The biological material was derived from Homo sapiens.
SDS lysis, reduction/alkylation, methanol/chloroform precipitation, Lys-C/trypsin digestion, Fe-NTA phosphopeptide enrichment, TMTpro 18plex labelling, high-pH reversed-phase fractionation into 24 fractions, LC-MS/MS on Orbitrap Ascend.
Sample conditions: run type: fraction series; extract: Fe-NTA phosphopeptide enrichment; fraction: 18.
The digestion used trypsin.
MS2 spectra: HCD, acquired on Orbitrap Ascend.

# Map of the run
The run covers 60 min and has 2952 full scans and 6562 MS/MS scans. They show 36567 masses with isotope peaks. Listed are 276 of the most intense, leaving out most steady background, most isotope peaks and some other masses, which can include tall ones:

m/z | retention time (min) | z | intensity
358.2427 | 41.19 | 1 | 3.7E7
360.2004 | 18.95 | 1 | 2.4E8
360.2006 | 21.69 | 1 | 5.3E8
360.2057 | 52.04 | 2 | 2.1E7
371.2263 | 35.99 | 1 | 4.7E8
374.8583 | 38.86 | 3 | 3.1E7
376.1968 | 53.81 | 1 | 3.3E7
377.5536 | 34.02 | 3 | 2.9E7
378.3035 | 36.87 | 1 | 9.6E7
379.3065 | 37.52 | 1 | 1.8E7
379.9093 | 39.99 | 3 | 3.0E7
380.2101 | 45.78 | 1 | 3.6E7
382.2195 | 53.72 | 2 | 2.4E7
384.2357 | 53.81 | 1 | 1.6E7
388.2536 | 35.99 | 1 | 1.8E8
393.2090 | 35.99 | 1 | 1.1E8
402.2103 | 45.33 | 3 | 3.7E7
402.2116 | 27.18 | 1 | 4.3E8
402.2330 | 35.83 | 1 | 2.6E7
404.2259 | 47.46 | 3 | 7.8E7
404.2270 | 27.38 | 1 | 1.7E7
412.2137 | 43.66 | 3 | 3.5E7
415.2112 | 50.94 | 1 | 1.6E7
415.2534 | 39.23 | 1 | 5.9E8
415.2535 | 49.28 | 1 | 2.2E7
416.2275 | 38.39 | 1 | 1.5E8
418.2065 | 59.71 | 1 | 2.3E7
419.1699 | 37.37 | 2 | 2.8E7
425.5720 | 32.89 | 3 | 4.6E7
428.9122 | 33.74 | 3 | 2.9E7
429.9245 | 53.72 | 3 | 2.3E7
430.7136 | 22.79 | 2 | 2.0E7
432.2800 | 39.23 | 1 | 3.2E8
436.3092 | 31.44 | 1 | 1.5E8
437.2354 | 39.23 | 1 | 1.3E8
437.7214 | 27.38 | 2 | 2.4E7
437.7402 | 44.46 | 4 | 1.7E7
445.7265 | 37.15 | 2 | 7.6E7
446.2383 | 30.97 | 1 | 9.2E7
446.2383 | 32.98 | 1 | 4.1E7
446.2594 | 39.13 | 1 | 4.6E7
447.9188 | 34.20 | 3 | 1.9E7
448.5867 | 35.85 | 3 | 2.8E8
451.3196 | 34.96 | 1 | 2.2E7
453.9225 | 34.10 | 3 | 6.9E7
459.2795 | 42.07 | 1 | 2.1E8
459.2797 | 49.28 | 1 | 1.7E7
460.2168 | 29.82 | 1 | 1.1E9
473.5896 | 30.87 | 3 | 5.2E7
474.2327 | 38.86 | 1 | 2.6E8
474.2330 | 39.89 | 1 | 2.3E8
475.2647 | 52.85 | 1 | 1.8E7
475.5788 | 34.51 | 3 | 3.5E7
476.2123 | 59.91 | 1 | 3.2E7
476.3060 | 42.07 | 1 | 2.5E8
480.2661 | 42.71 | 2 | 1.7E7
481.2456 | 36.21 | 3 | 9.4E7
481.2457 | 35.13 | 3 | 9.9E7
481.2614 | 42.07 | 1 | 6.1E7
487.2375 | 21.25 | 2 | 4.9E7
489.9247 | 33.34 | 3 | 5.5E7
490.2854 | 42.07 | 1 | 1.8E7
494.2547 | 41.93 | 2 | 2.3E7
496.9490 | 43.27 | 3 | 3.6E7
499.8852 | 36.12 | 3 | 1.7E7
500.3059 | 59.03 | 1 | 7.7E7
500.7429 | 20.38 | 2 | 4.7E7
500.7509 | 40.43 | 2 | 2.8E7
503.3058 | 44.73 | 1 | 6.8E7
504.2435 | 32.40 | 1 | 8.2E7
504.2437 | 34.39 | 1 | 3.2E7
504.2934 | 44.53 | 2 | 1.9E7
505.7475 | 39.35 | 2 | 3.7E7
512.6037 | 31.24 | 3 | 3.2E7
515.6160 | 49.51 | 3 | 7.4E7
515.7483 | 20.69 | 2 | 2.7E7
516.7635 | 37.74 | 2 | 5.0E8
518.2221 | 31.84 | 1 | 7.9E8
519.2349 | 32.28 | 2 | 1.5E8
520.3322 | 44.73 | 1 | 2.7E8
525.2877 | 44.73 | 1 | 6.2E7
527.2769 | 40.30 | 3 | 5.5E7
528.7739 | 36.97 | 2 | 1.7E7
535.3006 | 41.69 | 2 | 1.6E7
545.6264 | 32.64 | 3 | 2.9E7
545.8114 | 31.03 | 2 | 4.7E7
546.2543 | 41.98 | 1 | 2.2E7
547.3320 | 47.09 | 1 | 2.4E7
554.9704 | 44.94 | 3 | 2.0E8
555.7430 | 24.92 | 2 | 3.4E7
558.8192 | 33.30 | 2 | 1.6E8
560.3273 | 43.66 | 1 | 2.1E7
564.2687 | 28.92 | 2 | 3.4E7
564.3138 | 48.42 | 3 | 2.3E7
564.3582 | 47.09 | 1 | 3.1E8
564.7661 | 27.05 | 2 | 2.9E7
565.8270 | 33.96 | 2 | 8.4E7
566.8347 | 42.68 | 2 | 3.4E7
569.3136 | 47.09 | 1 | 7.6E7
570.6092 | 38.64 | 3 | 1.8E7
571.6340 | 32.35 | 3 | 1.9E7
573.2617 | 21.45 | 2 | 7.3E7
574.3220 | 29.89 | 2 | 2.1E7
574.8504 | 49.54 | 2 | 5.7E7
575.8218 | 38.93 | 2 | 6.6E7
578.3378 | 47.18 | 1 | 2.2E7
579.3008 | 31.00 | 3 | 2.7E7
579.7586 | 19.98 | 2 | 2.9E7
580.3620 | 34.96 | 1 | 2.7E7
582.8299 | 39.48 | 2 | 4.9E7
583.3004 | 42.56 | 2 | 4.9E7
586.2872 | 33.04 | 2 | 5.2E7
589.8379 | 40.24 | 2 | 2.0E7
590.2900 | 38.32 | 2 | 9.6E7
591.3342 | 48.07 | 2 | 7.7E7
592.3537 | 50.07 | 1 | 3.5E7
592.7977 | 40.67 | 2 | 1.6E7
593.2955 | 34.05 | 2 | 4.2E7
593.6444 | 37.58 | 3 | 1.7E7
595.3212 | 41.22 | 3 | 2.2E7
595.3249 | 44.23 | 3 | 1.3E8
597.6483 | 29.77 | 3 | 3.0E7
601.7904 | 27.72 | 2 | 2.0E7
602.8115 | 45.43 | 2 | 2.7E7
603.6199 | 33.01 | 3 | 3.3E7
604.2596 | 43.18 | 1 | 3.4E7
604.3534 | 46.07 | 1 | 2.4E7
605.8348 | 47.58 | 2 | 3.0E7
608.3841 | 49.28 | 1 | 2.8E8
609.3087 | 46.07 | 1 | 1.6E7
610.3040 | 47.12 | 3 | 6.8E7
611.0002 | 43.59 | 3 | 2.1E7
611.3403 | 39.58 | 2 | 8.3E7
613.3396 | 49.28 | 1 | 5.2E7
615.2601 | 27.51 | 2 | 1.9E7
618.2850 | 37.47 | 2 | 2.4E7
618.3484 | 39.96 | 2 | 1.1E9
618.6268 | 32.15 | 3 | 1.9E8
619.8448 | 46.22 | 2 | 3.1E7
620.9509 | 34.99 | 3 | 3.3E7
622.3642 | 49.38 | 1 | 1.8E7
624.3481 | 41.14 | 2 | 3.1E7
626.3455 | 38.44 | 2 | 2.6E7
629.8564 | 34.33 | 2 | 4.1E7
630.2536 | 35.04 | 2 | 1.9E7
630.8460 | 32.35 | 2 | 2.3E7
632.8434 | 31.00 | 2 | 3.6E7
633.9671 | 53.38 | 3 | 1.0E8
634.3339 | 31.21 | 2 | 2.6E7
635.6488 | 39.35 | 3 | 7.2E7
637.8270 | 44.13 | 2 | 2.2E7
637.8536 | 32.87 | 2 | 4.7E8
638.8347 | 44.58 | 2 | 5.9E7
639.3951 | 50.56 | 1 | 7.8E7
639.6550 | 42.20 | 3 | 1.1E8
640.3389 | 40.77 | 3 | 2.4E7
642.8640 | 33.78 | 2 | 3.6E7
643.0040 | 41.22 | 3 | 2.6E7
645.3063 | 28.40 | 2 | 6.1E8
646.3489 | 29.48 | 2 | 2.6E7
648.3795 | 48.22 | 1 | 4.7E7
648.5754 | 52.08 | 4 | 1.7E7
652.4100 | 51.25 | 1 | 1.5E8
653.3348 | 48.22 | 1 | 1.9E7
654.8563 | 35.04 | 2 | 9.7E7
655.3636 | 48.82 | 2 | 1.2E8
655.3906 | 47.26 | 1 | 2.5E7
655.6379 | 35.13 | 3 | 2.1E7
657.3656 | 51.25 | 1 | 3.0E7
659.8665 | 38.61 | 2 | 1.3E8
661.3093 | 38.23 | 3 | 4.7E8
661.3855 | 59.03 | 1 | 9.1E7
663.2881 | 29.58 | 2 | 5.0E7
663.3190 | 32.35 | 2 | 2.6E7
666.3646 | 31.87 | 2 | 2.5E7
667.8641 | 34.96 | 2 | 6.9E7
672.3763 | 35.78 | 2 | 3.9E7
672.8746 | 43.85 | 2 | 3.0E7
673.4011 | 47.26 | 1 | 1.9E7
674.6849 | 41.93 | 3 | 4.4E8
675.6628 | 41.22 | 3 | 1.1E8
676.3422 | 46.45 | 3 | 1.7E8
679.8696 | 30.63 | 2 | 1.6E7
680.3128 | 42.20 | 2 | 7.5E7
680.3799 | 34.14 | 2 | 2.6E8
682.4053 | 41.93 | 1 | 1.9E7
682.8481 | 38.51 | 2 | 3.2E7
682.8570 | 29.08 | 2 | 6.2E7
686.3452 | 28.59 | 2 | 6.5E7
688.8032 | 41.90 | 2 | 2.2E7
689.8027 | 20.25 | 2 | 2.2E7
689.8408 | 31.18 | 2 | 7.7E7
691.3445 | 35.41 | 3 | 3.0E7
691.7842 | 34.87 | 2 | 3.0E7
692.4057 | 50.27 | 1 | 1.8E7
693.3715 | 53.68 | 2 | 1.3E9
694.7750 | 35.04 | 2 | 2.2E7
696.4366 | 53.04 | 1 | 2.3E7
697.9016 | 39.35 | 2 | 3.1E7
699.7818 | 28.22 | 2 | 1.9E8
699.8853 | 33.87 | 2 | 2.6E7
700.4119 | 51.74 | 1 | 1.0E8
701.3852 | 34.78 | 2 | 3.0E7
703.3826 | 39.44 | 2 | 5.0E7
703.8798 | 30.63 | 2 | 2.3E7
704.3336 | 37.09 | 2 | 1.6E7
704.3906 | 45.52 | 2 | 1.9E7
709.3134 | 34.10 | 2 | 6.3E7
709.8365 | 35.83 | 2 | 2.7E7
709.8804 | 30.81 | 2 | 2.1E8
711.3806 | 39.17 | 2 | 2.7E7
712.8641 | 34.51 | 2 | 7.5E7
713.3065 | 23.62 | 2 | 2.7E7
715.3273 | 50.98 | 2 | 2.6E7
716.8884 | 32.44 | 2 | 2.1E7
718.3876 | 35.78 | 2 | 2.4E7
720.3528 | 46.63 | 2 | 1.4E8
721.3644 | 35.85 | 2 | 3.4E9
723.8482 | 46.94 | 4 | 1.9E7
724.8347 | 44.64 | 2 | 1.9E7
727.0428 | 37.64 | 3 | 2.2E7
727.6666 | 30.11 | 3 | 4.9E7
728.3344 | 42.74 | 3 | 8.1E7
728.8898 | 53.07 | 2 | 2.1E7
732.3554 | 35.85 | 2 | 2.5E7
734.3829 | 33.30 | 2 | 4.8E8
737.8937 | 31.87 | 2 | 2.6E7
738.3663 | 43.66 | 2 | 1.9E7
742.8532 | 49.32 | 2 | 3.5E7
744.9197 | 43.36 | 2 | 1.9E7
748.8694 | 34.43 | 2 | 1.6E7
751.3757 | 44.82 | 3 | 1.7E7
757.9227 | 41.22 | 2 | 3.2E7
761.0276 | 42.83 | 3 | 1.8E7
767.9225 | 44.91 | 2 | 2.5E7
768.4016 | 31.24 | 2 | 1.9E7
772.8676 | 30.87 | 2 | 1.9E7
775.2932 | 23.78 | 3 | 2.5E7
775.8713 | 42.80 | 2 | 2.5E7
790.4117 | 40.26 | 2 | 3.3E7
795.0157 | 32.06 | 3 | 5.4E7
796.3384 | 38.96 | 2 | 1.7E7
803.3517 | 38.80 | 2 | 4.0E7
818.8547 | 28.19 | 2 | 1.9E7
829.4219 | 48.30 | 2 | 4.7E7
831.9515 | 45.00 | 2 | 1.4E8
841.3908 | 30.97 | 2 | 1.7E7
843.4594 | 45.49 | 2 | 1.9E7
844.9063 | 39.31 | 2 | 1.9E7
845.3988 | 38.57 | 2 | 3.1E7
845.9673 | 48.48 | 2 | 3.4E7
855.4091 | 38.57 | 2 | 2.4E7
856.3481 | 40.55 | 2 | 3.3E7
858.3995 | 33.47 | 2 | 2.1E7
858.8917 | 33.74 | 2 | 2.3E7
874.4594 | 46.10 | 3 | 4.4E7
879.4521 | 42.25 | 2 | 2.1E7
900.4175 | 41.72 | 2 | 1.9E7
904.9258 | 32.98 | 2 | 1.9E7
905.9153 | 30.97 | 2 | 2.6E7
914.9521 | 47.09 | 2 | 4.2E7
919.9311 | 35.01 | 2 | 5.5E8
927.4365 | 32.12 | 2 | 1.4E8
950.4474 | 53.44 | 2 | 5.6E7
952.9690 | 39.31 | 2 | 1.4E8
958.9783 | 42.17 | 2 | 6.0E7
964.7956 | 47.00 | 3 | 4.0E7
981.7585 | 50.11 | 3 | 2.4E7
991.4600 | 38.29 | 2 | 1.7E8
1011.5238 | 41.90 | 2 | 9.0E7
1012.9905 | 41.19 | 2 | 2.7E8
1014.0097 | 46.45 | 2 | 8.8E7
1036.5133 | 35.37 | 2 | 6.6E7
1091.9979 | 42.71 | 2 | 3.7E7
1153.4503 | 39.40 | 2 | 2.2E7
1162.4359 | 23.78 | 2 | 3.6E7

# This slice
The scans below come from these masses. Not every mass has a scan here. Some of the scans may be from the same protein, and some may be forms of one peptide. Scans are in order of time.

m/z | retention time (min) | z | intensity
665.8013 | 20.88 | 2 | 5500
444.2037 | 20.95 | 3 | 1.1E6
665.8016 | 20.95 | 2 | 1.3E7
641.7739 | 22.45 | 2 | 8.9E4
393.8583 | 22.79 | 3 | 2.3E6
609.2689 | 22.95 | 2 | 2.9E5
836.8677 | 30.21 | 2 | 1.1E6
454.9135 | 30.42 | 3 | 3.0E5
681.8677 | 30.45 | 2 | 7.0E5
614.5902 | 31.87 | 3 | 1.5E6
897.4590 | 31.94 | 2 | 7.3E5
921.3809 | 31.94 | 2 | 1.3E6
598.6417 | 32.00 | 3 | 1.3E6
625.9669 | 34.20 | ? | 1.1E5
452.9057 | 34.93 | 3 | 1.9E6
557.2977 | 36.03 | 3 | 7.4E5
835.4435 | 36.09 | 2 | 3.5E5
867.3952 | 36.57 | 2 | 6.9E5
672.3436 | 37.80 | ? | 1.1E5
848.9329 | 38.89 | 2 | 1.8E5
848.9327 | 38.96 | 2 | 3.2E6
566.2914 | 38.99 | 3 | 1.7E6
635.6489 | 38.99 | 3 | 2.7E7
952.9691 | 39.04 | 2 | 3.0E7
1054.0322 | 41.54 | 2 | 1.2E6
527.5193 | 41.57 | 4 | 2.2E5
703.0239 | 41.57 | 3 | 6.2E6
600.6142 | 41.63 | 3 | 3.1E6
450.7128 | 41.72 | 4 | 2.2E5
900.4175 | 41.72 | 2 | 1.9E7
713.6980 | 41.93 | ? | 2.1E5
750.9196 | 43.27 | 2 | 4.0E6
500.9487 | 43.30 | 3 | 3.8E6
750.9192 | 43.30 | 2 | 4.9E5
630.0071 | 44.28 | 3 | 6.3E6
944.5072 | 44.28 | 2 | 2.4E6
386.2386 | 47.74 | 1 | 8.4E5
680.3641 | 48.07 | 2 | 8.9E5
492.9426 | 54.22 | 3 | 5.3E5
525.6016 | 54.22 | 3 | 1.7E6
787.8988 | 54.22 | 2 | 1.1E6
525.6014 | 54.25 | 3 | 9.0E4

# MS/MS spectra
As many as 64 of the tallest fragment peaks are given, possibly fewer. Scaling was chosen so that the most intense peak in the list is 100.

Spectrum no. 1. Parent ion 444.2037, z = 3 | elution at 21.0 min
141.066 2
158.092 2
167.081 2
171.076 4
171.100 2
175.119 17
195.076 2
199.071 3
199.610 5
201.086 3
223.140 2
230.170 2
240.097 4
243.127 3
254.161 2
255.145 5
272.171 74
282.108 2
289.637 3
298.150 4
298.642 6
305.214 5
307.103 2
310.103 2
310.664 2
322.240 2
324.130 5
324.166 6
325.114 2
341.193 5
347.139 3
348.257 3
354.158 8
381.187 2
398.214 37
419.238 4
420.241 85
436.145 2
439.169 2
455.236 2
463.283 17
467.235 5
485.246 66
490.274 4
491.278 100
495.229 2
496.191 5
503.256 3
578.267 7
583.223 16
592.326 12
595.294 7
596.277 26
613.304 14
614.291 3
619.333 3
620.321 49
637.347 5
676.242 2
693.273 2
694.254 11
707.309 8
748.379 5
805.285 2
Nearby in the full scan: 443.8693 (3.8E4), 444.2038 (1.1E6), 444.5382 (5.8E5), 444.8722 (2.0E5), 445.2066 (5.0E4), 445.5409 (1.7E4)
Assignments: 175.119 is y1 | 272.171 is y2 | 439.169 is y3 | 496.191 is y4 | 583.223 is y5 | 420.241 is b1 | 491.278 is b2 | 620.321 is b3 | 748.379 is b4 | 158.092 is y1-NH3 | 254.161 is y2-H2O | 255.145 is y2-NH3 | 341.193 is y3-H3PO4 | 171.100 is y3-H3PO4^2 | 398.214 is y4-H3PO4 | 199.610 is y4-H3PO4^2 | 485.246 is y5-H3PO4 | 243.127 is y5-H3PO4^2 | 613.304 is y6-H3PO4 | 693.273 is y6-H2O | 694.254 is y6-NH3 | 347.139 is y6-H2O^2 | 463.283 is a2 | 592.326 is a3 | 201.086 is internal AE | 305.214 is tag ion
Top candidate: [+304.2071]-DAEQSGS[+79.9663]PR (firm, 99%)

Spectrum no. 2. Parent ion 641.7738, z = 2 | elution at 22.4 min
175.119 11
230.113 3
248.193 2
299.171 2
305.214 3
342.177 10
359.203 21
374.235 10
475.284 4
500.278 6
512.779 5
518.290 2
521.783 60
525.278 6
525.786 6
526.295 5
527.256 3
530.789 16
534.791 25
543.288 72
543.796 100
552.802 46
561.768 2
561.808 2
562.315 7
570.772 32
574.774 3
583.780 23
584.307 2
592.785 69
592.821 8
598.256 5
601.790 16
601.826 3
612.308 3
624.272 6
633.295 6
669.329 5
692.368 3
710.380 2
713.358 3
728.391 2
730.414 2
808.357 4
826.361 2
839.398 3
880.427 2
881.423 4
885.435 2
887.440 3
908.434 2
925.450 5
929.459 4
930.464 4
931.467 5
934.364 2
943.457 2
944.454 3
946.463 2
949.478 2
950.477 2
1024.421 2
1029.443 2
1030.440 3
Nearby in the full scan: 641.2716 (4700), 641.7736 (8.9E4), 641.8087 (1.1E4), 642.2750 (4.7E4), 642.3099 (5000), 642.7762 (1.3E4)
Assignments: 175.119 is y1 | 359.203 is y3 | 543.288 is y5 | 342.177 is y3-NH3 | 525.278 is y5-H2O | 612.308 is y6-H3PO4 | 713.358 is y7-H3PO4 | 475.284 is b2-H3PO4 | 826.361 is b5-H3PO4 | 592.785 is p-H3PO4^2 | 305.214 is tag ion
Top candidate: [+304.2071]-S[+79.9663]TS[+79.9663]PSPSR (fair, 65%); alternatively [+304.2071]-S[+79.9663]TSPS[+79.9663]PSR (speculative, 35%)
Positional isomers that this scan does not fully resolve.

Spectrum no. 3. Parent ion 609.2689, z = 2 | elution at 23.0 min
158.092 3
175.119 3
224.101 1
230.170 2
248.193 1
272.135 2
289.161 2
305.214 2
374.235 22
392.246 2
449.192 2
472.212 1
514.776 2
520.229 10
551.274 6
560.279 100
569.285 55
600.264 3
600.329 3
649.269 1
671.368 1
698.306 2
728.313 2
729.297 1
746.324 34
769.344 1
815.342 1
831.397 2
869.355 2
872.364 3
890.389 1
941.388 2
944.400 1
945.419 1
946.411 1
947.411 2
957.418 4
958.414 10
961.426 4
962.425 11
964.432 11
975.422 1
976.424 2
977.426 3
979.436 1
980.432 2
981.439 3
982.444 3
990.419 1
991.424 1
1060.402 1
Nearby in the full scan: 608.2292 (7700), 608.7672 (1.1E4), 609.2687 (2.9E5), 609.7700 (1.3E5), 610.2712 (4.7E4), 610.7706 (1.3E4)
Assignments: 175.119 is y1 | 289.161 is y3 | 449.192 is y4 | 520.229 is y5 | 649.269 is y6 | 746.324 is y7 | 472.212 is b1 | 698.306 is b3 | 769.344 is b4 | 158.092 is y1-NH3 | 272.135 is y3-NH3 | 728.313 is y7-H2O | 729.297 is y7-NH3 | 600.329 is b3-H3PO4 | 671.368 is b4-H3PO4 | 831.397 is b5-H3PO4 | 560.279 is p-H3PO4^2 | 600.264 is p-H2O^2 | 305.214 is tag ion
Top candidate: [+304.2071]-S[+79.9663]PEAC[+57.0215]GGR (firm, 99%)

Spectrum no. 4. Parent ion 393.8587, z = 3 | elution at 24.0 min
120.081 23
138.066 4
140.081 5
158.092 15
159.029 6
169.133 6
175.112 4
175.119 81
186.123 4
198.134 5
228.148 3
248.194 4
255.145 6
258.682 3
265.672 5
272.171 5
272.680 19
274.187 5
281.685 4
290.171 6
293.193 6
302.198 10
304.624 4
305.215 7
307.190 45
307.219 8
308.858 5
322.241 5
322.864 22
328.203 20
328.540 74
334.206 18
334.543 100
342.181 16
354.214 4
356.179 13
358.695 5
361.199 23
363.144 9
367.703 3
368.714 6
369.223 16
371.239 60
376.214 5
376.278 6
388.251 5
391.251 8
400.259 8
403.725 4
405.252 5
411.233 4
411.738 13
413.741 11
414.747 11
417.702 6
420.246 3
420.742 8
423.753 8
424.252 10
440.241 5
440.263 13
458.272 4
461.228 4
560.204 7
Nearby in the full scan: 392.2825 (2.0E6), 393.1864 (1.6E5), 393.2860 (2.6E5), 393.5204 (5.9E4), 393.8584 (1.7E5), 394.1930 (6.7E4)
Assignments: nothing assigned
Top candidate: no confident match

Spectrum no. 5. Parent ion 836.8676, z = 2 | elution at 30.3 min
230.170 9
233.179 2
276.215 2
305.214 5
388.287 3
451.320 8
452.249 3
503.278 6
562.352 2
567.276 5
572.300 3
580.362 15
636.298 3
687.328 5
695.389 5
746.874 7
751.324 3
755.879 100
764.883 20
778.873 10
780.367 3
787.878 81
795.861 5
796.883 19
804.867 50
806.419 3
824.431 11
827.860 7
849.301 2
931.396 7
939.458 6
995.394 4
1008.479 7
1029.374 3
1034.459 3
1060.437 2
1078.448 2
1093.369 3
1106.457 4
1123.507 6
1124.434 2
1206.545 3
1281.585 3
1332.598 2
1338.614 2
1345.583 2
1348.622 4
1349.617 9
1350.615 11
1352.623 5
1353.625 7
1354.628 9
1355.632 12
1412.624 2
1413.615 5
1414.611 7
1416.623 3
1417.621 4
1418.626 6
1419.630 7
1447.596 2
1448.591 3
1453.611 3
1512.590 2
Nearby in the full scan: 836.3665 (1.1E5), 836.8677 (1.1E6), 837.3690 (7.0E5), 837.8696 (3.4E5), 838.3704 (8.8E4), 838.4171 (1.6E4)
Assignments: 451.320 is y1 | 580.362 is y2 | 695.389 is y3 | 824.431 is y4 | 939.458 is y5 | 1106.457 is y6 | 452.249 is b1 | 567.276 is b2 | 849.301 is b4 | 1093.369 is b6 | 562.352 is y2-H2O | 806.419 is y4-H2O | 1008.479 is y6-H3PO4 | 1123.507 is y7-H3PO4 | 503.278 is b2-CH4SO | 636.298 is b3-H3PO4 | 751.324 is b4-H3PO4 | 995.394 is b6-H3PO4 | 1029.374 is b6-CH4SO | 1124.434 is b7-H3PO4 | 787.878 is p-H3PO4^2 | 804.867 is p-CH4SO^2 | 827.860 is p-H2O^2 | 305.214 is tag ion
Top candidate: [+304.2071]-M[+15.9949]DS[+79.9663]DEDEK[+304.2071] (firm, 99%)

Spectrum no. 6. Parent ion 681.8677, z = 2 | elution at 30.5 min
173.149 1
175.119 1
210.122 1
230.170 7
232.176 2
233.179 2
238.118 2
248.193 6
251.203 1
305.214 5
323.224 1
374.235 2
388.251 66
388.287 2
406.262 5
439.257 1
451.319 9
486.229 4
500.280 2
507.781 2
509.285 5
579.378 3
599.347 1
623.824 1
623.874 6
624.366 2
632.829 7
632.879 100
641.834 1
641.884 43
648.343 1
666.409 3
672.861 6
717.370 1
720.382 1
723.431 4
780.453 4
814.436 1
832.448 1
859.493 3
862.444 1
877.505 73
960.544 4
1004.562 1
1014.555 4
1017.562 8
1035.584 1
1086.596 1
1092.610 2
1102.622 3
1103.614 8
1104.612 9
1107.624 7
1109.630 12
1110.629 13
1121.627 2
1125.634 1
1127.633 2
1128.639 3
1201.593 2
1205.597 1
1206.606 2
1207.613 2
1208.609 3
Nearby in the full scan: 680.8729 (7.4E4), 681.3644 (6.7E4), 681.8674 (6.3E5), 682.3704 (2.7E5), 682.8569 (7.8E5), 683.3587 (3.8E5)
Assignments: 451.319 is y1 | 579.378 is y2 | 666.409 is y3 | 723.431 is y4 | 780.453 is y5 | 877.505 is y6 | 439.257 is y6^2 | 486.229 is b1 | 859.493 is y6-H2O | 599.347 is b4-H3PO4 | 814.436 is b6-H3PO4 | 632.879 is p-H3PO4^2 | 672.861 is p-H2O^2 | 305.214 is tag ion
Top candidate: [+304.2071]-T[+79.9663]PGGSQK[+304.2071] (firm, 99%)

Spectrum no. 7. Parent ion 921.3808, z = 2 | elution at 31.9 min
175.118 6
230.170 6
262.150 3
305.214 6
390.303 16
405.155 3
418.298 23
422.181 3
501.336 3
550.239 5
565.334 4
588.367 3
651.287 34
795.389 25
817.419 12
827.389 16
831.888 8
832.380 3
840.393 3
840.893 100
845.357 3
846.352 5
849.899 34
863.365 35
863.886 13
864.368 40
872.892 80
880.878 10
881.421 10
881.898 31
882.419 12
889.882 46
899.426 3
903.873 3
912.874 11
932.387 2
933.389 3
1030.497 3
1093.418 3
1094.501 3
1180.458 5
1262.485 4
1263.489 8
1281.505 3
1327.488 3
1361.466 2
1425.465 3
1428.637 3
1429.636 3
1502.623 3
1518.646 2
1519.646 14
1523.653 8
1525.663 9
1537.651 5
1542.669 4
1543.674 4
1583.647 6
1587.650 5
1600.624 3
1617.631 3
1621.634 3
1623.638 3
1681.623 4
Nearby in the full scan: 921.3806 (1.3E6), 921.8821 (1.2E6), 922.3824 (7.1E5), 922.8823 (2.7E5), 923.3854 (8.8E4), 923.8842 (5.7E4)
Assignments: 175.118 is y1 | 262.150 is y2 | 422.181 is y3 | 550.239 is y4 | 651.287 is y5 | 863.365 is y7 | 418.298 is b1 | 565.334 is b2 | 405.155 is y3-NH3 | 845.357 is y7-H2O | 932.387 is y8-H3PO4 | 501.336 is b2-CH4SO | 588.367 is b3-CH4SO | 881.421 is b5-H3PO4 | 390.303 is a1 | 912.874 is p-NH3^2 | 305.214 is tag ion
Top candidate: [+304.2071]-IM[+15.9949]SC[+57.0215]S[+79.9663]PDTQC[+57.0215]SR (good, 90%); alternatively [+304.2071]-IM[+15.9949]S[+79.9663]C[+57.0215]SPDTQC[+57.0215]SR (speculative, 10%)
Positional isomers that this scan does not fully resolve.

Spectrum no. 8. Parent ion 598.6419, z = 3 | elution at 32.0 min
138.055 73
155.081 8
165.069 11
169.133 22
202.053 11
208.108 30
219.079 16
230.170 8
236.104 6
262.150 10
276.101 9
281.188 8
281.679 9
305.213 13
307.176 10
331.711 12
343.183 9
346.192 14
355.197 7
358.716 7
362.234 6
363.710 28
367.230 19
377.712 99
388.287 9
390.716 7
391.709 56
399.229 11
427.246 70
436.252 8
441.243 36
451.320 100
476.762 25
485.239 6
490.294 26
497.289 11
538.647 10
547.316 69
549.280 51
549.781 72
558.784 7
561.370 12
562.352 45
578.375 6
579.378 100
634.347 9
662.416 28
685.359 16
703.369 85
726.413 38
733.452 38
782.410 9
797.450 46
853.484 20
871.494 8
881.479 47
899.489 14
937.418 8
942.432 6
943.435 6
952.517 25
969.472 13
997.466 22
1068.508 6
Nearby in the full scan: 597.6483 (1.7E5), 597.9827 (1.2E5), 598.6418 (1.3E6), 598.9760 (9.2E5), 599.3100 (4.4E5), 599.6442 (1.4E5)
Assignments: 451.320 is y1 | 579.378 is y2 | 726.413 is y3 | 363.710 is y3^2 | 797.450 is y4 | 399.229 is y4^2 | 497.289 is y6^2 | 362.234 is b1 | 490.294 is b2 | 547.316 is b3 | 634.347 is b4 | 997.466 is b7 | 1068.508 is b8 | 561.370 is y2-H2O | 562.352 is y2-NH3 | 281.679 is y2-NH3^2 | 662.416 is y3-CH4SO | 331.711 is y3-CH4SO^2 | 355.197 is y3-NH3^2 | 733.452 is y4-CH4SO | 367.230 is y4-CH4SO^2 | 390.716 is y4-NH3^2 | 703.369 is b5-H3PO4 | 899.489 is b7-H3PO4 | 969.472 is a7 | 305.213 is tag ion
Top candidate: [+304.2071]-GQGSS[+79.9663]PVAM[+15.9949]QK[+304.2071] (firm, 98%)

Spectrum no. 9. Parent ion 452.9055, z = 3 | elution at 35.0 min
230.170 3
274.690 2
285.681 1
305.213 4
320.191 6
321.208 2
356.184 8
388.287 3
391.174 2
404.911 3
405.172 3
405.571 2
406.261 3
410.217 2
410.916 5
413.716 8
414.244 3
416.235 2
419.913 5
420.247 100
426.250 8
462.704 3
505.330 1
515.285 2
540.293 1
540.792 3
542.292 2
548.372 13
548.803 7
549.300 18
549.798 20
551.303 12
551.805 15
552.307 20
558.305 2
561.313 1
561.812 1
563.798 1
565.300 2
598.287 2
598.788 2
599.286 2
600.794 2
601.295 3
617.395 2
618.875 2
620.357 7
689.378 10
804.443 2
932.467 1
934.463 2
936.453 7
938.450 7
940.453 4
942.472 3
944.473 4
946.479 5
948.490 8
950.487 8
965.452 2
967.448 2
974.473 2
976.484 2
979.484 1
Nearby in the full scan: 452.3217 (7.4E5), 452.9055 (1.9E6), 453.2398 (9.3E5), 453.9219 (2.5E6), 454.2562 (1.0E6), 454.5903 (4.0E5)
Assignments: nothing assigned
Top candidate: unassigned

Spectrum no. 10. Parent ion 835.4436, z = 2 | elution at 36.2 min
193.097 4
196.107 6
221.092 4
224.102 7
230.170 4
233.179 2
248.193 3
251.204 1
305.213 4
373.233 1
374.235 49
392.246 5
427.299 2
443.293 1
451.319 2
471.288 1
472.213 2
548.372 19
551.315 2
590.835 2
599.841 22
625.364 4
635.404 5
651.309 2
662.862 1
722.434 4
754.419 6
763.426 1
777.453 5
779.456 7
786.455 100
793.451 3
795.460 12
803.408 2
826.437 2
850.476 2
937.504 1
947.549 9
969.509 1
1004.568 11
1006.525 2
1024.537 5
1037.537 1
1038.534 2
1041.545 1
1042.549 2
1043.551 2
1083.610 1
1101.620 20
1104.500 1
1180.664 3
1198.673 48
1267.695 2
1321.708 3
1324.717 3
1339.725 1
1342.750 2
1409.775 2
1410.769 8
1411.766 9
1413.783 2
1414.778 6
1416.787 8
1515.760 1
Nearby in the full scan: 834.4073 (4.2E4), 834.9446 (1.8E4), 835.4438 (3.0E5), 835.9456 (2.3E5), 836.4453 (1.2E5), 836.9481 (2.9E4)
Assignments: 451.319 is y1 | 548.372 is y2 | 635.404 is y3 | 722.434 is y4 | 779.456 is y5 | 947.549 is y7 | 1004.568 is y8 | 1101.620 is y9 | 551.315 is y9^2 | 1198.673 is y10 | 599.841 is y10^2 | 472.213 is b1 | 1083.610 is y9-H2O | 1180.664 is y10-H2O | 590.835 is y10-H2O^2 | 471.288 is b2-H3PO4 | 625.364 is b4-H3PO4 | 793.451 is b6-H3PO4 | 850.476 is b7-H3PO4 | 937.504 is b8-H3PO4 | 1024.537 is b9-H3PO4 | 1104.500 is b9-H2O | 786.455 is p-H3PO4^2 | 826.437 is p-H2O^2 | 305.213 is tag ion
Top candidate: [+304.2071]-S[+79.9663]PPGPAGSSPK[+304.2071] (firm, 99%)

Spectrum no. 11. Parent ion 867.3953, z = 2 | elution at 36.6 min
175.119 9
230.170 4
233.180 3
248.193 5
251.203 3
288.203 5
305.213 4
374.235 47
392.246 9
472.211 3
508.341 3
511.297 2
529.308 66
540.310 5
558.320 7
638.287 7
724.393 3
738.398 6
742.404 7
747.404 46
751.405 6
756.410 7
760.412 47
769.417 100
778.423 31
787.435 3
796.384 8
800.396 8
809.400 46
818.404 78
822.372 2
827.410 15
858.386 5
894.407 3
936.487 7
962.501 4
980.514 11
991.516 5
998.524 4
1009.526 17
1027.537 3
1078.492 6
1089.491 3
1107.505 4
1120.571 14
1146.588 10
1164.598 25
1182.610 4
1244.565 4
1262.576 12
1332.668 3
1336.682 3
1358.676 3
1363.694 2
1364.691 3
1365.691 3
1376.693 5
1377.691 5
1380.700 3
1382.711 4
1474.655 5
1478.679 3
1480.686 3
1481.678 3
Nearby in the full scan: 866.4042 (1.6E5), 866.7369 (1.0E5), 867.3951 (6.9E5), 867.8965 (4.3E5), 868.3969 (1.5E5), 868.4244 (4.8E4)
Assignments: 175.119 is y1 | 288.203 is y2 | 529.308 is y5 | 894.407 is y8 | 1078.492 is y10 | 1262.576 is y12 | 472.211 is b1 | 511.297 is y5-H2O | 980.514 is y10-H3PO4 | 1164.598 is y12-H3PO4 | 1244.565 is y12-H2O | 558.320 is b3-H3PO4 | 638.287 is b3-H2O | 742.404 is b5-H3PO4 | 822.372 is b5-H2O | 1107.505 is b8-H3PO4 | 818.404 is p-H3PO4^2 | 858.386 is p-H2O^2 | 305.213 is tag ion
Top candidate: [+304.2071]-S[+79.9663]PSPSPTS[+79.9663]PGSLR (good, 90%)

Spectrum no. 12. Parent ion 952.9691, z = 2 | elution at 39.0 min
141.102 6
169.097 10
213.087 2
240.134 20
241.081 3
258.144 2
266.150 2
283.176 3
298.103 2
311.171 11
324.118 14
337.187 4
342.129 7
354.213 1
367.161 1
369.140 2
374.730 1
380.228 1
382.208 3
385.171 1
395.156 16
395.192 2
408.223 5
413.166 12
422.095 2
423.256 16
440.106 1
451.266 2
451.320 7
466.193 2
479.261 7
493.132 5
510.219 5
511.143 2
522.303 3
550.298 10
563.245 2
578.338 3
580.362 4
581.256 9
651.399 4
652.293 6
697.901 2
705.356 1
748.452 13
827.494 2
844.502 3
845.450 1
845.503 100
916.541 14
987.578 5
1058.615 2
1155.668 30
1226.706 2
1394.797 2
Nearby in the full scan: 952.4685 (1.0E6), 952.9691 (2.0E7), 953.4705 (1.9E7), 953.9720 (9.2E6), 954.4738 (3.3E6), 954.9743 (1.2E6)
Assignments: 451.320 is y1 | 580.362 is y2 | 651.399 is y3 | 748.452 is y4 | 845.503 is y5 | 916.541 is y6 | 987.578 is y7 | 1058.615 is y8 | 1155.668 is y9 | 578.338 is y9^2 | 1226.706 is y10 | 1394.797 is y12 | 697.901 is y12^2 | 440.106 is b3 | 511.143 is b4 | 827.494 is y5-H2O | 241.081 is b2-H3PO4 | 342.129 is b3-H3PO4 | 422.095 is b3-H2O | 413.166 is b4-H3PO4 | 493.132 is b4-H2O | 510.219 is b5-H3PO4 | 581.256 is b6-H3PO4 | 652.293 is b7-H3PO4 | 141.102 is internal AP-CO | 169.097 is internal AP | 240.134 is internal APA | 266.150 is internal APP | 311.171 is internal APAA | 337.187 is internal PAAP | 395.192 is internal PPAE | 408.223 is internal PAAPA | 479.261 is internal PAAPAA
Top candidate: [+42.0106]-S[+79.9663]ETAPAAPAAAPPAEK[+304.2071] (good, 85%); alternatively [+42.0106]-SET[+79.9663]APAAPAAAPPAEK[+304.2071] (speculative, 10%)
Positional isomers that this scan does not fully resolve.

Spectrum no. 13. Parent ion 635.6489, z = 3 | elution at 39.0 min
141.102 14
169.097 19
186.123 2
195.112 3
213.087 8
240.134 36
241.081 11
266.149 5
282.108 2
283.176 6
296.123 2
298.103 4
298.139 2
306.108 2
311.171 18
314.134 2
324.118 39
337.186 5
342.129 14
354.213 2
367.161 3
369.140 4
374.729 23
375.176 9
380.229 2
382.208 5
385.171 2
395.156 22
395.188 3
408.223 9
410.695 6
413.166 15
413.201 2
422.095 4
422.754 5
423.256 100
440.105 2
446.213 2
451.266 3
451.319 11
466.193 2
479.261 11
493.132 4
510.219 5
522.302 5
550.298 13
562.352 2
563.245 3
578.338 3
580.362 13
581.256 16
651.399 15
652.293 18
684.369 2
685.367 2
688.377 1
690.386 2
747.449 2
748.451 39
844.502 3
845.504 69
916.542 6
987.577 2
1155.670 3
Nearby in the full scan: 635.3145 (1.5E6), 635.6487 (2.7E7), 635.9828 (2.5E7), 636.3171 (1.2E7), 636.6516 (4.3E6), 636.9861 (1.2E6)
Same neutral mass as scan 12, at another charge and at about the same time. Recurring here: that scan's y2, y3, y4, y5, y6, y7, y9 and y9^2.
Assignments: 451.319 is y1 | 580.362 is y2 | 651.399 is y3 | 748.451 is y4 | 374.729 is y4^2 | 845.504 is y5 | 423.256 is y5^2 | 916.542 is y6 | 987.577 is y7 | 1155.670 is y9 | 578.338 is y9^2 | 440.105 is b3 | 562.352 is y2-H2O | 241.081 is b2-H3PO4 | 342.129 is b3-H3PO4 | 422.095 is b3-H2O | 413.166 is b4-H3PO4 | 493.132 is b4-H2O | 510.219 is b5-H3PO4 | 581.256 is b6-H3PO4 | 652.293 is b7-H3PO4 | 141.102 is internal AP-CO | 169.097 is internal AP | 195.112 is internal PP | 240.134 is internal APA | 266.149 is internal APP | 298.139 is internal PAE | 311.171 is internal APAA | 337.186 is internal PAAP | 408.223 is internal PAAPA | 479.261 is internal PAAPAA
Top candidate: [+42.0106]-S[+79.9663]ETAPAAPAAAPPAEK[+304.2071] (good, 95%)

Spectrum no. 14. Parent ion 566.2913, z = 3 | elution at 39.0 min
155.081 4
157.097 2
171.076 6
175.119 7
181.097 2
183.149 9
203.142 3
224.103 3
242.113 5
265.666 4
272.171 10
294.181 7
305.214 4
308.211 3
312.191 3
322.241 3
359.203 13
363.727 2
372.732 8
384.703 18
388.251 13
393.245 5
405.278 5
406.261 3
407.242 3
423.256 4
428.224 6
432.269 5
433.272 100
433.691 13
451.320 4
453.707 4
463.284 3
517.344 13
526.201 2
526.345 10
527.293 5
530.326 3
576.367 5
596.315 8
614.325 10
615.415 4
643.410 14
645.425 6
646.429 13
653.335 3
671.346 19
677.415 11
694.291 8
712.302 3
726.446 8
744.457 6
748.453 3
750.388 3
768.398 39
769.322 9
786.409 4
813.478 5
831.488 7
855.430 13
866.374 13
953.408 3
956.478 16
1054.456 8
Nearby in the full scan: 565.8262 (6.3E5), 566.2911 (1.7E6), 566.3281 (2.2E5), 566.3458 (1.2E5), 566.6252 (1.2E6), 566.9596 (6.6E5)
Assignments: 175.119 is y1 | 359.203 is y3 | 526.201 is y4 | 712.302 is y6 | 769.322 is y7 | 866.374 is y8 | 433.691 is y8^2 | 953.408 is y9 | 1054.456 is y10 | 433.272 is b1 | 530.326 is b2 | 643.410 is b3 | 744.457 is b4 | 831.488 is b5 | 428.224 is y4-H3PO4 | 527.293 is y5-H3PO4 | 614.325 is y6-H3PO4 | 694.291 is y6-H2O | 671.346 is y7-H3PO4 | 768.398 is y8-H3PO4 | 384.703 is y8-H3PO4^2 | 855.430 is y9-H3PO4 | 956.478 is y10-H3PO4 | 726.446 is b4-H2O | 813.478 is b5-H2O | 405.278 is a1 | 615.415 is a3 | 155.081 is internal PG | 224.103 is internal SPG-H2O | 242.113 is internal SPG | 294.181 is internal PLT-H2O | 312.191 is internal PLT | 305.214 is tag ion
Top candidate: [+304.2071]-QPLTSPGSVS[+79.9663]PSR (firm, 98%)

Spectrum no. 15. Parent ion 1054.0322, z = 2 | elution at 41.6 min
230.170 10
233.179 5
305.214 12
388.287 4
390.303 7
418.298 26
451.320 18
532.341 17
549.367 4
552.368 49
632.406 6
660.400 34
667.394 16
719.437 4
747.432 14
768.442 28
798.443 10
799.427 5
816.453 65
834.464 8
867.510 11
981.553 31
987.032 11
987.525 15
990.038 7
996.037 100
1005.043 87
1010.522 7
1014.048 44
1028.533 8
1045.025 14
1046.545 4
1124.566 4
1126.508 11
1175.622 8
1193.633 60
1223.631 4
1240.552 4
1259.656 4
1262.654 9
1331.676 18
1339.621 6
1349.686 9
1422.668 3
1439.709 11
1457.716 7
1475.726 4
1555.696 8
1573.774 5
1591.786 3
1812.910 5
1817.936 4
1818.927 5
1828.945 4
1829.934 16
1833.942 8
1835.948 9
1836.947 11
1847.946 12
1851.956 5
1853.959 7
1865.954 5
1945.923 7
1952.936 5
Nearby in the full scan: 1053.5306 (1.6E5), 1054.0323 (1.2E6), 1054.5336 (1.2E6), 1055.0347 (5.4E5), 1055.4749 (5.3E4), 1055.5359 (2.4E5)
Assignments: 451.320 is y1 | 552.368 is y2 | 667.394 is y3 | 768.442 is y4 | 867.510 is y5 | 981.553 is y6 | 1193.633 is y8 | 418.298 is b1 | 532.341 is b2 | 660.400 is b3 | 747.432 is b4 | 1126.508 is b7 | 1240.552 is b8 | 1339.621 is b9 | 1555.696 is b11 | 1175.622 is y8-H2O | 1262.654 is y9-H3PO4 | 1349.686 is y10-H3PO4 | 1591.786 is y12-H3PO4 | 816.453 is b5-H3PO4 | 1028.533 is b7-H3PO4 | 1422.668 is b10-H2O | 1457.716 is b11-H3PO4 | 390.303 is a1 | 632.406 is a3 | 719.437 is a4 | 1005.043 is p-H3PO4^2 | 1045.025 is p-H2O^2 | 305.214 is tag ion
Top candidate: [+304.2071]-LNQSS[+79.9663]PDNVTDTK[+304.2071] (firm, 99%)

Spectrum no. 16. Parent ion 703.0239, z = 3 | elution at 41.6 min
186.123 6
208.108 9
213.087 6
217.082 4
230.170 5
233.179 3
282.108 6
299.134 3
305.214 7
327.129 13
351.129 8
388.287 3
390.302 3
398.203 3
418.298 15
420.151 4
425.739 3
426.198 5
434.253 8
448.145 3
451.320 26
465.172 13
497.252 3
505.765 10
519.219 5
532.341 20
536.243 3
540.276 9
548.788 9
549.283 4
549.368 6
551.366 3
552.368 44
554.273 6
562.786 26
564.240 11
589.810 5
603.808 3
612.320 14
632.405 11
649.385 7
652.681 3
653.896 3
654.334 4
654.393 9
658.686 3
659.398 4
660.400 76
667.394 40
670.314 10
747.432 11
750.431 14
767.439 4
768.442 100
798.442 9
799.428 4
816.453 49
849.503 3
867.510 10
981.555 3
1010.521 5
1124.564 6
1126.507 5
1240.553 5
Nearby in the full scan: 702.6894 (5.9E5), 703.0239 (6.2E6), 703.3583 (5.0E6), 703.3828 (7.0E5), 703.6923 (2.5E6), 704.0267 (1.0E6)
The same neutral mass as scan 15, in a different charge state and at about the same time. Recurring here: scan 15's b7, b8, y1, y2, y3, y4, y5 and y6.
Assignments: 451.320 is y1 | 552.368 is y2 | 667.394 is y3 | 768.442 is y4 | 867.510 is y5 | 981.555 is y6 | 548.788 is y7^2 | 418.298 is b1 | 532.341 is b2 | 660.400 is b3 | 747.432 is b4 | 1126.507 is b7 | 1240.553 is b8 | 649.385 is y3-H2O | 750.431 is y4-H2O | 849.503 is y5-H2O | 540.276 is y7-NH3^2 | 816.453 is b5-H3PO4 | 390.302 is a1 | 632.405 is a3 | 213.087 is internal PD | 217.082 is internal TD | 327.129 is internal PDN | 426.198 is internal PDNV | 305.214 is tag ion
Top candidate: [+304.2071]-LNQSS[+79.9663]PDNVTDTK[+304.2071] (firm, 98%)

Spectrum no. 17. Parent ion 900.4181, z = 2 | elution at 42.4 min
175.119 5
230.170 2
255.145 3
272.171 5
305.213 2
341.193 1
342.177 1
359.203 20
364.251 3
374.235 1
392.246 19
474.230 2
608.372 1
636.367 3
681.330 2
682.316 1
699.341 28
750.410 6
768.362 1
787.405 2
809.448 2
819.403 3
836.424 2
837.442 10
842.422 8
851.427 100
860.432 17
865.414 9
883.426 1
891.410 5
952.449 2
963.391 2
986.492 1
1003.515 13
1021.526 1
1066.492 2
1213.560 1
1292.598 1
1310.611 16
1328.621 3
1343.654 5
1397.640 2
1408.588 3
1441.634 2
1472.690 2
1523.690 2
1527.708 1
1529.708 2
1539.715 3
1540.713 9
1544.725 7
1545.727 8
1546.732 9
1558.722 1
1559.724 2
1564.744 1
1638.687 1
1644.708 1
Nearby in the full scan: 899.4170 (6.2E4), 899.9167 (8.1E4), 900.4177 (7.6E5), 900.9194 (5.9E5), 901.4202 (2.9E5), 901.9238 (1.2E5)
Assignments: 175.119 is y1 | 272.171 is y2 | 359.203 is y3 | 474.230 is y4 | 699.341 is y6 | 963.391 is y8 | 1408.588 is y12 | 392.246 is b1 | 636.367 is b3 | 750.410 is b4 | 837.442 is b5 | 1441.634 is b10 | 255.145 is y2-NH3 | 341.193 is y3-H2O | 342.177 is y3-NH3 | 681.330 is y6-H2O | 682.316 is y6-NH3 | 768.362 is y7-H3PO4 | 865.414 is y8-H3PO4 | 952.449 is y9-H3PO4 | 1066.492 is y10-H3PO4 | 1213.560 is y11-H3PO4 | 1310.611 is y12-H3PO4 | 1003.515 is b7-H3PO4 | 1343.654 is b10-H3PO4 | 364.251 is a1 | 608.372 is a3 | 809.448 is a5 | 851.427 is p-H3PO4^2 | 891.410 is p-H2O^2 | 305.213 is tag ion
Top candidate: [+304.2071]-SPFNSPS[+79.9663]PQDSPR (firm, 99%)

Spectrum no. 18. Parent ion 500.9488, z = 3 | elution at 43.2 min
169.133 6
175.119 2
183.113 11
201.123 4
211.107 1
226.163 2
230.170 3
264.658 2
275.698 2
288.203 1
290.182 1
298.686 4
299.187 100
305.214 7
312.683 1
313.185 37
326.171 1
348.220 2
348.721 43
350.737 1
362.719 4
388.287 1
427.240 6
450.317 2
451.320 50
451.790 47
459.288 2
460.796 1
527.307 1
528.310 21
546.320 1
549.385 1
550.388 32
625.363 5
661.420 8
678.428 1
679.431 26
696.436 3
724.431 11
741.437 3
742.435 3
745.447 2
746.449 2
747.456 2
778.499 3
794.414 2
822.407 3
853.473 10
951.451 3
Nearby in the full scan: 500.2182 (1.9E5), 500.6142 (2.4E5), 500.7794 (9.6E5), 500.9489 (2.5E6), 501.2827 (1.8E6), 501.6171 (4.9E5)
Assignments: 451.320 is y1 | 226.163 is y1^2 | 550.388 is y2 | 275.698 is y2^2 | 679.431 is y3 | 778.499 is y4 | 459.288 is b2 | 822.407 is b5 | 951.451 is b6 | 661.420 is y3-H2O | 528.310 is b3-H3PO4 | 625.363 is b4-H3PO4 | 724.431 is b5-H3PO4 | 853.473 is b6-H3PO4 | 794.414 is a5 | 326.171 is internal PVE | 305.214 is tag ion
Top candidate: [+304.2071]-PGS[+79.9663]PVEVK[+304.2071] (firm, 99%)

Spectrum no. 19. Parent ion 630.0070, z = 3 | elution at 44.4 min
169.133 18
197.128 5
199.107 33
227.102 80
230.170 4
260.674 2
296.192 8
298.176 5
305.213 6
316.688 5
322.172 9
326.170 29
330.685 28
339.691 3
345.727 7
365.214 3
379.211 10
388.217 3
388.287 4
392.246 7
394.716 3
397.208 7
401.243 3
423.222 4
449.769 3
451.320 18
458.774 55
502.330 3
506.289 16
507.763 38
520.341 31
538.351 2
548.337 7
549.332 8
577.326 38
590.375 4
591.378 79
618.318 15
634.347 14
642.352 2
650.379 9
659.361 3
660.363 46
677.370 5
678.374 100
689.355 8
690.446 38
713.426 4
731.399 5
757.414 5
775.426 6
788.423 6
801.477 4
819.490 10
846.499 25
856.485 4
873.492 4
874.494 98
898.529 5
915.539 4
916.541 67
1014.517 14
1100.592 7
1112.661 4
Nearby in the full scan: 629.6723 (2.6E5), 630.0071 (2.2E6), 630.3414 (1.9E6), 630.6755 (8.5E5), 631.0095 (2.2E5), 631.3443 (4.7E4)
Assignments: 451.320 is y1 | 618.318 is y2 | 689.355 is y3 | 788.423 is y4 | 394.716 is y4^2 | 1014.517 is y6 | 507.763 is y6^2 | 392.246 is b1 | 506.289 is b2 | 577.326 is b3 | 678.374 is b4 | 775.426 is b5 | 874.494 is b6 | 1100.592 is b8 | 520.341 is y2-H3PO4 | 260.674 is y2-H3PO4^2 | 591.378 is y3-H3PO4 | 296.192 is y3-H3PO4^2 | 690.446 is y4-H3PO4 | 345.727 is y4-H3PO4^2 | 819.490 is y5-H3PO4 | 916.541 is y6-H3PO4 | 458.774 is y6-H3PO4^2 | 1112.661 is y8-H3PO4 | 660.363 is b4-H2O | 757.414 is b5-H2O | 856.485 is b6-H2O | 549.332 is a3 | 650.379 is a4 | 846.499 is a6 | 169.133 is internal PV-CO | 197.128 is internal PV | 199.107 is internal TP | 227.102 is internal PE | 298.176 is internal TPV | 326.170 is internal VPE | 397.208 is internal PEVA | 423.222 is internal PVPE | 305.213 is tag ion
Top candidate: [+304.2071]-SNATPVPEVAS[+79.9663]K[+304.2071] (firm, 99%)

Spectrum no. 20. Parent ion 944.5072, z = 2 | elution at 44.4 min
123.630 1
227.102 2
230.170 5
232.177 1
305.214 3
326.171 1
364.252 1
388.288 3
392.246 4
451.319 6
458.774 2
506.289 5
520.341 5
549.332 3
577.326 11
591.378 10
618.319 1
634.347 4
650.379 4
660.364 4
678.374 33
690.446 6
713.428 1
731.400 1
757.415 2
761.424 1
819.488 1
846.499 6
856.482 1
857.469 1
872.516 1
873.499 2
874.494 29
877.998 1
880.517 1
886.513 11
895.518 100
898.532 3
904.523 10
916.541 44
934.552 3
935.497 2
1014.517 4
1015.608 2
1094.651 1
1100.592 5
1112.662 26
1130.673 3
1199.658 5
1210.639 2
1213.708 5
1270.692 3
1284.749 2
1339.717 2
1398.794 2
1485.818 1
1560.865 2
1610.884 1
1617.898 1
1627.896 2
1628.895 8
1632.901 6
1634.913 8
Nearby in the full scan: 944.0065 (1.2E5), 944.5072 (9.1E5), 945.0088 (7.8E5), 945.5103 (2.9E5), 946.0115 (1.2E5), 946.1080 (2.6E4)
Same neutral mass as scan 19, in a different charge state and at about the same time. The peaks in common include that scan's b2, b3, b4, b6, b8, y1, y2 and y6.
Assignments: 451.319 is y1 | 618.319 is y2 | 1014.517 is y6 | 1210.639 is y8 | 392.246 is b1 | 506.289 is b2 | 577.326 is b3 | 678.374 is b4 | 874.494 is b6 | 1100.592 is b8 | 1199.658 is b9 | 1270.692 is b10 | 520.341 is y2-H3PO4 | 591.378 is y3-H3PO4 | 690.446 is y4-H3PO4 | 819.488 is y5-H3PO4 | 916.541 is y6-H3PO4 | 458.774 is y6-H3PO4^2 | 1015.608 is y7-H3PO4 | 1112.662 is y8-H3PO4 | 1213.708 is y9-H3PO4 | 1284.749 is y10-H3PO4 | 1398.794 is y11-H3PO4 | 660.364 is b4-H2O | 757.415 is b5-H2O | 856.482 is b6-H2O | 857.469 is b6-NH3 | 1339.717 is b11-H3PO4 | 364.252 is a1 | 549.332 is a3 | 650.379 is a4 | 846.499 is a6 | 895.518 is p-H3PO4^2 | 935.497 is p-H2O^2 | 227.102 is internal PE | 326.171 is internal VPE | 305.214 is tag ion
Top candidate: [+304.2071]-SNATPVPEVAS[+79.9663]K[+304.2071] (firm, 99%)

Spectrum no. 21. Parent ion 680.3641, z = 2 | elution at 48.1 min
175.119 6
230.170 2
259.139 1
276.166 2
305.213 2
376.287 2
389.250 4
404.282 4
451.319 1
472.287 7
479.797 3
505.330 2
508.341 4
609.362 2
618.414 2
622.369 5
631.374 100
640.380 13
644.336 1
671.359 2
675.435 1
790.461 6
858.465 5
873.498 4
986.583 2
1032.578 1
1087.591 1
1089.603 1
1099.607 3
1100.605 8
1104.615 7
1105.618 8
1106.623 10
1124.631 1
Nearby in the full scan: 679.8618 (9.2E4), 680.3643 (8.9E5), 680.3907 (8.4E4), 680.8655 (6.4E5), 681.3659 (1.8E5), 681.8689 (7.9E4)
Assignments: 175.119 is y1 | 276.166 is y2 | 389.250 is y3 | 404.282 is b1 | 505.330 is b2 | 618.414 is b3 | 675.435 is b4 | 790.461 is b5 | 259.139 is y2-NH3 | 472.287 is y4-H3PO4 | 644.336 is y6-H3PO4 | 858.465 is y8-H3PO4 | 873.498 is b6-H3PO4 | 986.583 is b7-H3PO4 | 376.287 is a1 | 631.374 is p-H3PO4^2 | 671.359 is p-H2O^2 | 305.213 is tag ion
Top candidate: [+304.2071]-VTLGDT[+79.9663]LTR (firm, 99%)

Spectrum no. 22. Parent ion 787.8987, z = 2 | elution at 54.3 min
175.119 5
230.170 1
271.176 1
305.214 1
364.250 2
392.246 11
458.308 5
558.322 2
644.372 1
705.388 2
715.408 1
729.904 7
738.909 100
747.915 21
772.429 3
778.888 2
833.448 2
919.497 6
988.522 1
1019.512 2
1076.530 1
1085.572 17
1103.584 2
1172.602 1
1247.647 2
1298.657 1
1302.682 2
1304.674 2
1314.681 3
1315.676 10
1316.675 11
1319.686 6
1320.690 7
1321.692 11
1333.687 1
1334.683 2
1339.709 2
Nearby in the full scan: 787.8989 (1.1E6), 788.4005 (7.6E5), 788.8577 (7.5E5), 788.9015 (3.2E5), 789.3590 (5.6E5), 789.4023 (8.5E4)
Assignments: 175.119 is y1 | 458.308 is y4 | 644.372 is y6 | 715.408 is y7 | 772.429 is y8 | 919.497 is y9 | 392.246 is b1 | 271.176 is y2-NH3 | 988.522 is y10-H3PO4 | 1085.572 is y11-H3PO4 | 558.322 is b3-H3PO4 | 705.388 is b4-H3PO4 | 833.448 is b6-H3PO4 | 1019.512 is b8-H3PO4 | 1076.530 is b9-H3PO4 | 364.250 is a1 | 738.909 is p-H3PO4^2 | 778.888 is p-H2O^2 | 305.214 is tag ion
Top candidate: [+304.2071]-SPS[+79.9663]FGAGEGLLR (good, 95%); alternatively [+304.2071]-S[+79.9663]PSFGAGEGLLR (speculative, 5%)
Positional isomers that this scan does not fully resolve.

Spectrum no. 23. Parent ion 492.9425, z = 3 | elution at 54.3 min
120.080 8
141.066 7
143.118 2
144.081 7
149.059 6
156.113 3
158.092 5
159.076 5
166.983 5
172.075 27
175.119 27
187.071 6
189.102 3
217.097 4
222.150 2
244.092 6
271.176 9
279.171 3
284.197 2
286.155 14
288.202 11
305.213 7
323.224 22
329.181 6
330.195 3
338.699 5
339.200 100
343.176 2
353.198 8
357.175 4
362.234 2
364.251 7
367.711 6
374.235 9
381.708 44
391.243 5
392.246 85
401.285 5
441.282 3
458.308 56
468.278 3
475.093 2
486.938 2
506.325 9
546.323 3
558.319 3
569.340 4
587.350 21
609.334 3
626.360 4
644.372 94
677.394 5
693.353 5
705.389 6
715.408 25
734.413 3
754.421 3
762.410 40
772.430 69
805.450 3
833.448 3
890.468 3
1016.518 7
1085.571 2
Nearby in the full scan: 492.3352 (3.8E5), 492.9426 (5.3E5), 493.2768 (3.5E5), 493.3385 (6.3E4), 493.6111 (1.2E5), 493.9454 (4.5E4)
Relative to scan 22, this peptide measures about 97.98 Da lighter. Recurring here: that scan's b1, y1, y4, y6, y7 and y8.
Assignments: 175.119 is y1 | 288.202 is y2 | 401.285 is y3 | 458.308 is y4 | 587.350 is y5 | 644.372 is y6 | 715.408 is y7 | 772.430 is y8 | 1085.571 is y11 | 392.246 is b1 | 558.319 is b3 | 705.389 is b4 | 762.410 is b5 | 833.448 is b6 | 890.468 is b7 | 158.092 is y1-NH3 | 271.176 is y2-NH3 | 441.282 is y4-NH3 | 569.340 is y5-H2O | 626.360 is y6-H2O | 754.421 is y8-H2O | 364.251 is a1 | 677.394 is a4 | 734.413 is a5 | 805.450 is a6 | 486.938 is p-H2O^3 | 159.076 is internal GE-CO | 187.071 is internal GE | 189.102 is internal S[-18.0106]F-CO | 217.097 is internal S[-18.0106]F | 244.092 is internal GEG | 284.197 is internal GLL | 357.175 is internal GEGL | 120.080 is imm. F | 305.213 is tag ion
Top candidate: [+304.2071]-SPS[-18.0106]FGAGEGLLR (good, 85%); alternatively none of these (speculative, 15%)

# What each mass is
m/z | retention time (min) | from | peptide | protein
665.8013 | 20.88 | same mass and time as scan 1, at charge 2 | [+304.2071]-DAEQSGS[+79.9663]PR | NFIC
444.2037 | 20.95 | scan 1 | [+304.2071]-DAEQSGS[+79.9663]PR | NFIC
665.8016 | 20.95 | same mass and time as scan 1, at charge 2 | [+304.2071]-DAEQSGS[+79.9663]PR | NFIC
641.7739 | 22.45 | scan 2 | [+304.2071]-S[+79.9663]TS[+79.9663]PSPSR (site uncertain) | U2SURP (or a close relative)
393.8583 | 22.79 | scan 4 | not assigned | -
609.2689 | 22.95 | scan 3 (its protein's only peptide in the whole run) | [+304.2071]-S[+79.9663]PEAC[+57.0215]GGR | FAM222A (rests on one peptide)
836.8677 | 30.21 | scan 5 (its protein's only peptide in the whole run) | [+304.2071]-M[+15.9949]DS[+79.9663]DEDEK[+304.2071] | IWS1 (rests on one peptide)
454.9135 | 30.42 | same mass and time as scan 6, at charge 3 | [+304.2071]-T[+79.9663]PGGSQK[+304.2071] | U2SURP
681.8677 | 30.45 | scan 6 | [+304.2071]-T[+79.9663]PGGSQK[+304.2071] | U2SURP
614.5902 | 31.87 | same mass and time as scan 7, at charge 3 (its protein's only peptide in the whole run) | [+304.2071]-IM[+15.9949]SC[+57.0215]S[+79.9663]PDTQC[+57.0215]SR (site uncertain) | UBE2O (rests on one peptide)
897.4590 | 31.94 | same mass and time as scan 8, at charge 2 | [+304.2071]-GQGSS[+79.9663]PVAM[+15.9949]QK[+304.2071] | VCL
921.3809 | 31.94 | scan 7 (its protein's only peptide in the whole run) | [+304.2071]-IM[+15.9949]SC[+57.0215]S[+79.9663]PDTQC[+57.0215]SR (site uncertain) | UBE2O (rests on one peptide)
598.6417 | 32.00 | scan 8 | [+304.2071]-GQGSS[+79.9663]PVAM[+15.9949]QK[+304.2071] | VCL
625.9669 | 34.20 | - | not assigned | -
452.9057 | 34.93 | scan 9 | not assigned | -
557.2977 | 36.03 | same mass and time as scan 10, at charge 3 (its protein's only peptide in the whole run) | [+304.2071]-S[+79.9663]PPGPAGSSPK[+304.2071] | ZNF408 (rests on one peptide)
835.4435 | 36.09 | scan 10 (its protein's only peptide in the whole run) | [+304.2071]-S[+79.9663]PPGPAGSSPK[+304.2071] | ZNF408 (rests on one peptide)
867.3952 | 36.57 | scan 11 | [+304.2071]-S[+79.9663]PSPSPTS[+79.9663]PGSLR | DCLK1
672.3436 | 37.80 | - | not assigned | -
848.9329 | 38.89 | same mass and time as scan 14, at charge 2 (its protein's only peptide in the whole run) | [+304.2071]-QPLTSPGSVS[+79.9663]PSR | DMTN (rests on one peptide)
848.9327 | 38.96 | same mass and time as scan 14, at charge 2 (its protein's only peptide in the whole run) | [+304.2071]-QPLTSPGSVS[+79.9663]PSR | DMTN (rests on one peptide)
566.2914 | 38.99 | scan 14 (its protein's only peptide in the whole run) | [+304.2071]-QPLTSPGSVS[+79.9663]PSR | DMTN (rests on one peptide)
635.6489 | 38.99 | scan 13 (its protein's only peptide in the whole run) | [+42.0106]-S[+79.9663]ETAPAAPAAAPPAEK[+304.2071] | H1-2 (rests on one peptide)
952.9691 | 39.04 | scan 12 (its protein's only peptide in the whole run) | [+42.0106]-S[+79.9663]ETAPAAPAAAPPAEK[+304.2071] (site uncertain) | H1-2 (rests on one peptide)
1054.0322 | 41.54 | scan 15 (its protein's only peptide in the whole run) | [+304.2071]-LNQSS[+79.9663]PDNVTDTK[+304.2071] | CAMSAP2 (rests on one peptide)
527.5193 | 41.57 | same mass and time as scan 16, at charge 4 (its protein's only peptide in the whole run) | [+304.2071]-LNQSS[+79.9663]PDNVTDTK[+304.2071] | CAMSAP2 (rests on one peptide)
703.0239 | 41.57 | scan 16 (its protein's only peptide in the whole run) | [+304.2071]-LNQSS[+79.9663]PDNVTDTK[+304.2071] | CAMSAP2 (rests on one peptide)
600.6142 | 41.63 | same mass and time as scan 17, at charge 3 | [+304.2071]-SPFNSPS[+79.9663]PQDSPR | NFIC
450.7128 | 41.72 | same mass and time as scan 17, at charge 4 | [+304.2071]-SPFNSPS[+79.9663]PQDSPR | NFIC
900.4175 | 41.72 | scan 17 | [+304.2071]-SPFNSPS[+79.9663]PQDSPR | NFIC
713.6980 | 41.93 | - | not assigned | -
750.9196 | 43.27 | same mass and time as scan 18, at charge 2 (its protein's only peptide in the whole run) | [+304.2071]-PGS[+79.9663]PVEVK[+304.2071] | CBFA2T2 (rests on one peptide)
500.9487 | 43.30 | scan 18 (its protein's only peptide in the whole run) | [+304.2071]-PGS[+79.9663]PVEVK[+304.2071] | CBFA2T2 (rests on one peptide)
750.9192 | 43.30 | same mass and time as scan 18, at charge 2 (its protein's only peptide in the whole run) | [+304.2071]-PGS[+79.9663]PVEVK[+304.2071] | CBFA2T2 (rests on one peptide)
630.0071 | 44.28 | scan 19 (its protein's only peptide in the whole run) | [+304.2071]-SNATPVPEVAS[+79.9663]K[+304.2071] | PPP1R9A (rests on one peptide)
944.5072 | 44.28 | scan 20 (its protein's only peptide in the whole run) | [+304.2071]-SNATPVPEVAS[+79.9663]K[+304.2071] | PPP1R9A (rests on one peptide)
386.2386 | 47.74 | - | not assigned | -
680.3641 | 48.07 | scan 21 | [+304.2071]-VTLGDT[+79.9663]LTR | ACIN1
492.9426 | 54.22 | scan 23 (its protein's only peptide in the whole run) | [+304.2071]-SPS[-18.0106]FGAGEGLLR | ARHGEF17 (rests on one peptide)
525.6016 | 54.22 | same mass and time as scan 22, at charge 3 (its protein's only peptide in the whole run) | [+304.2071]-SPS[+79.9663]FGAGEGLLR (site uncertain) | ARHGEF17 (rests on one peptide)
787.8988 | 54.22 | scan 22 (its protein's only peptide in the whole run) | [+304.2071]-SPS[+79.9663]FGAGEGLLR (site uncertain) | ARHGEF17 (rests on one peptide)
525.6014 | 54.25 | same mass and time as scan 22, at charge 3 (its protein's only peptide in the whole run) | [+304.2071]-SPS[+79.9663]FGAGEGLLR (site uncertain) | ARHGEF17 (rests on one peptide)

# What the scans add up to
- Scans 1 and 17: 2 peptides of Nuclear factor 1 C-type (NFIC, P08651). These scans cover residues 188-196 and 333-345 of its 508 residues.
- Scans 2 and 6: 2 peptides of U2 snRNP-associated SURP motif-containing protein (U2SURP, O15042). These scans cover residues 5-11 and 930-937 of its 1029 residues. 1 of the peptides could also come from a close relative.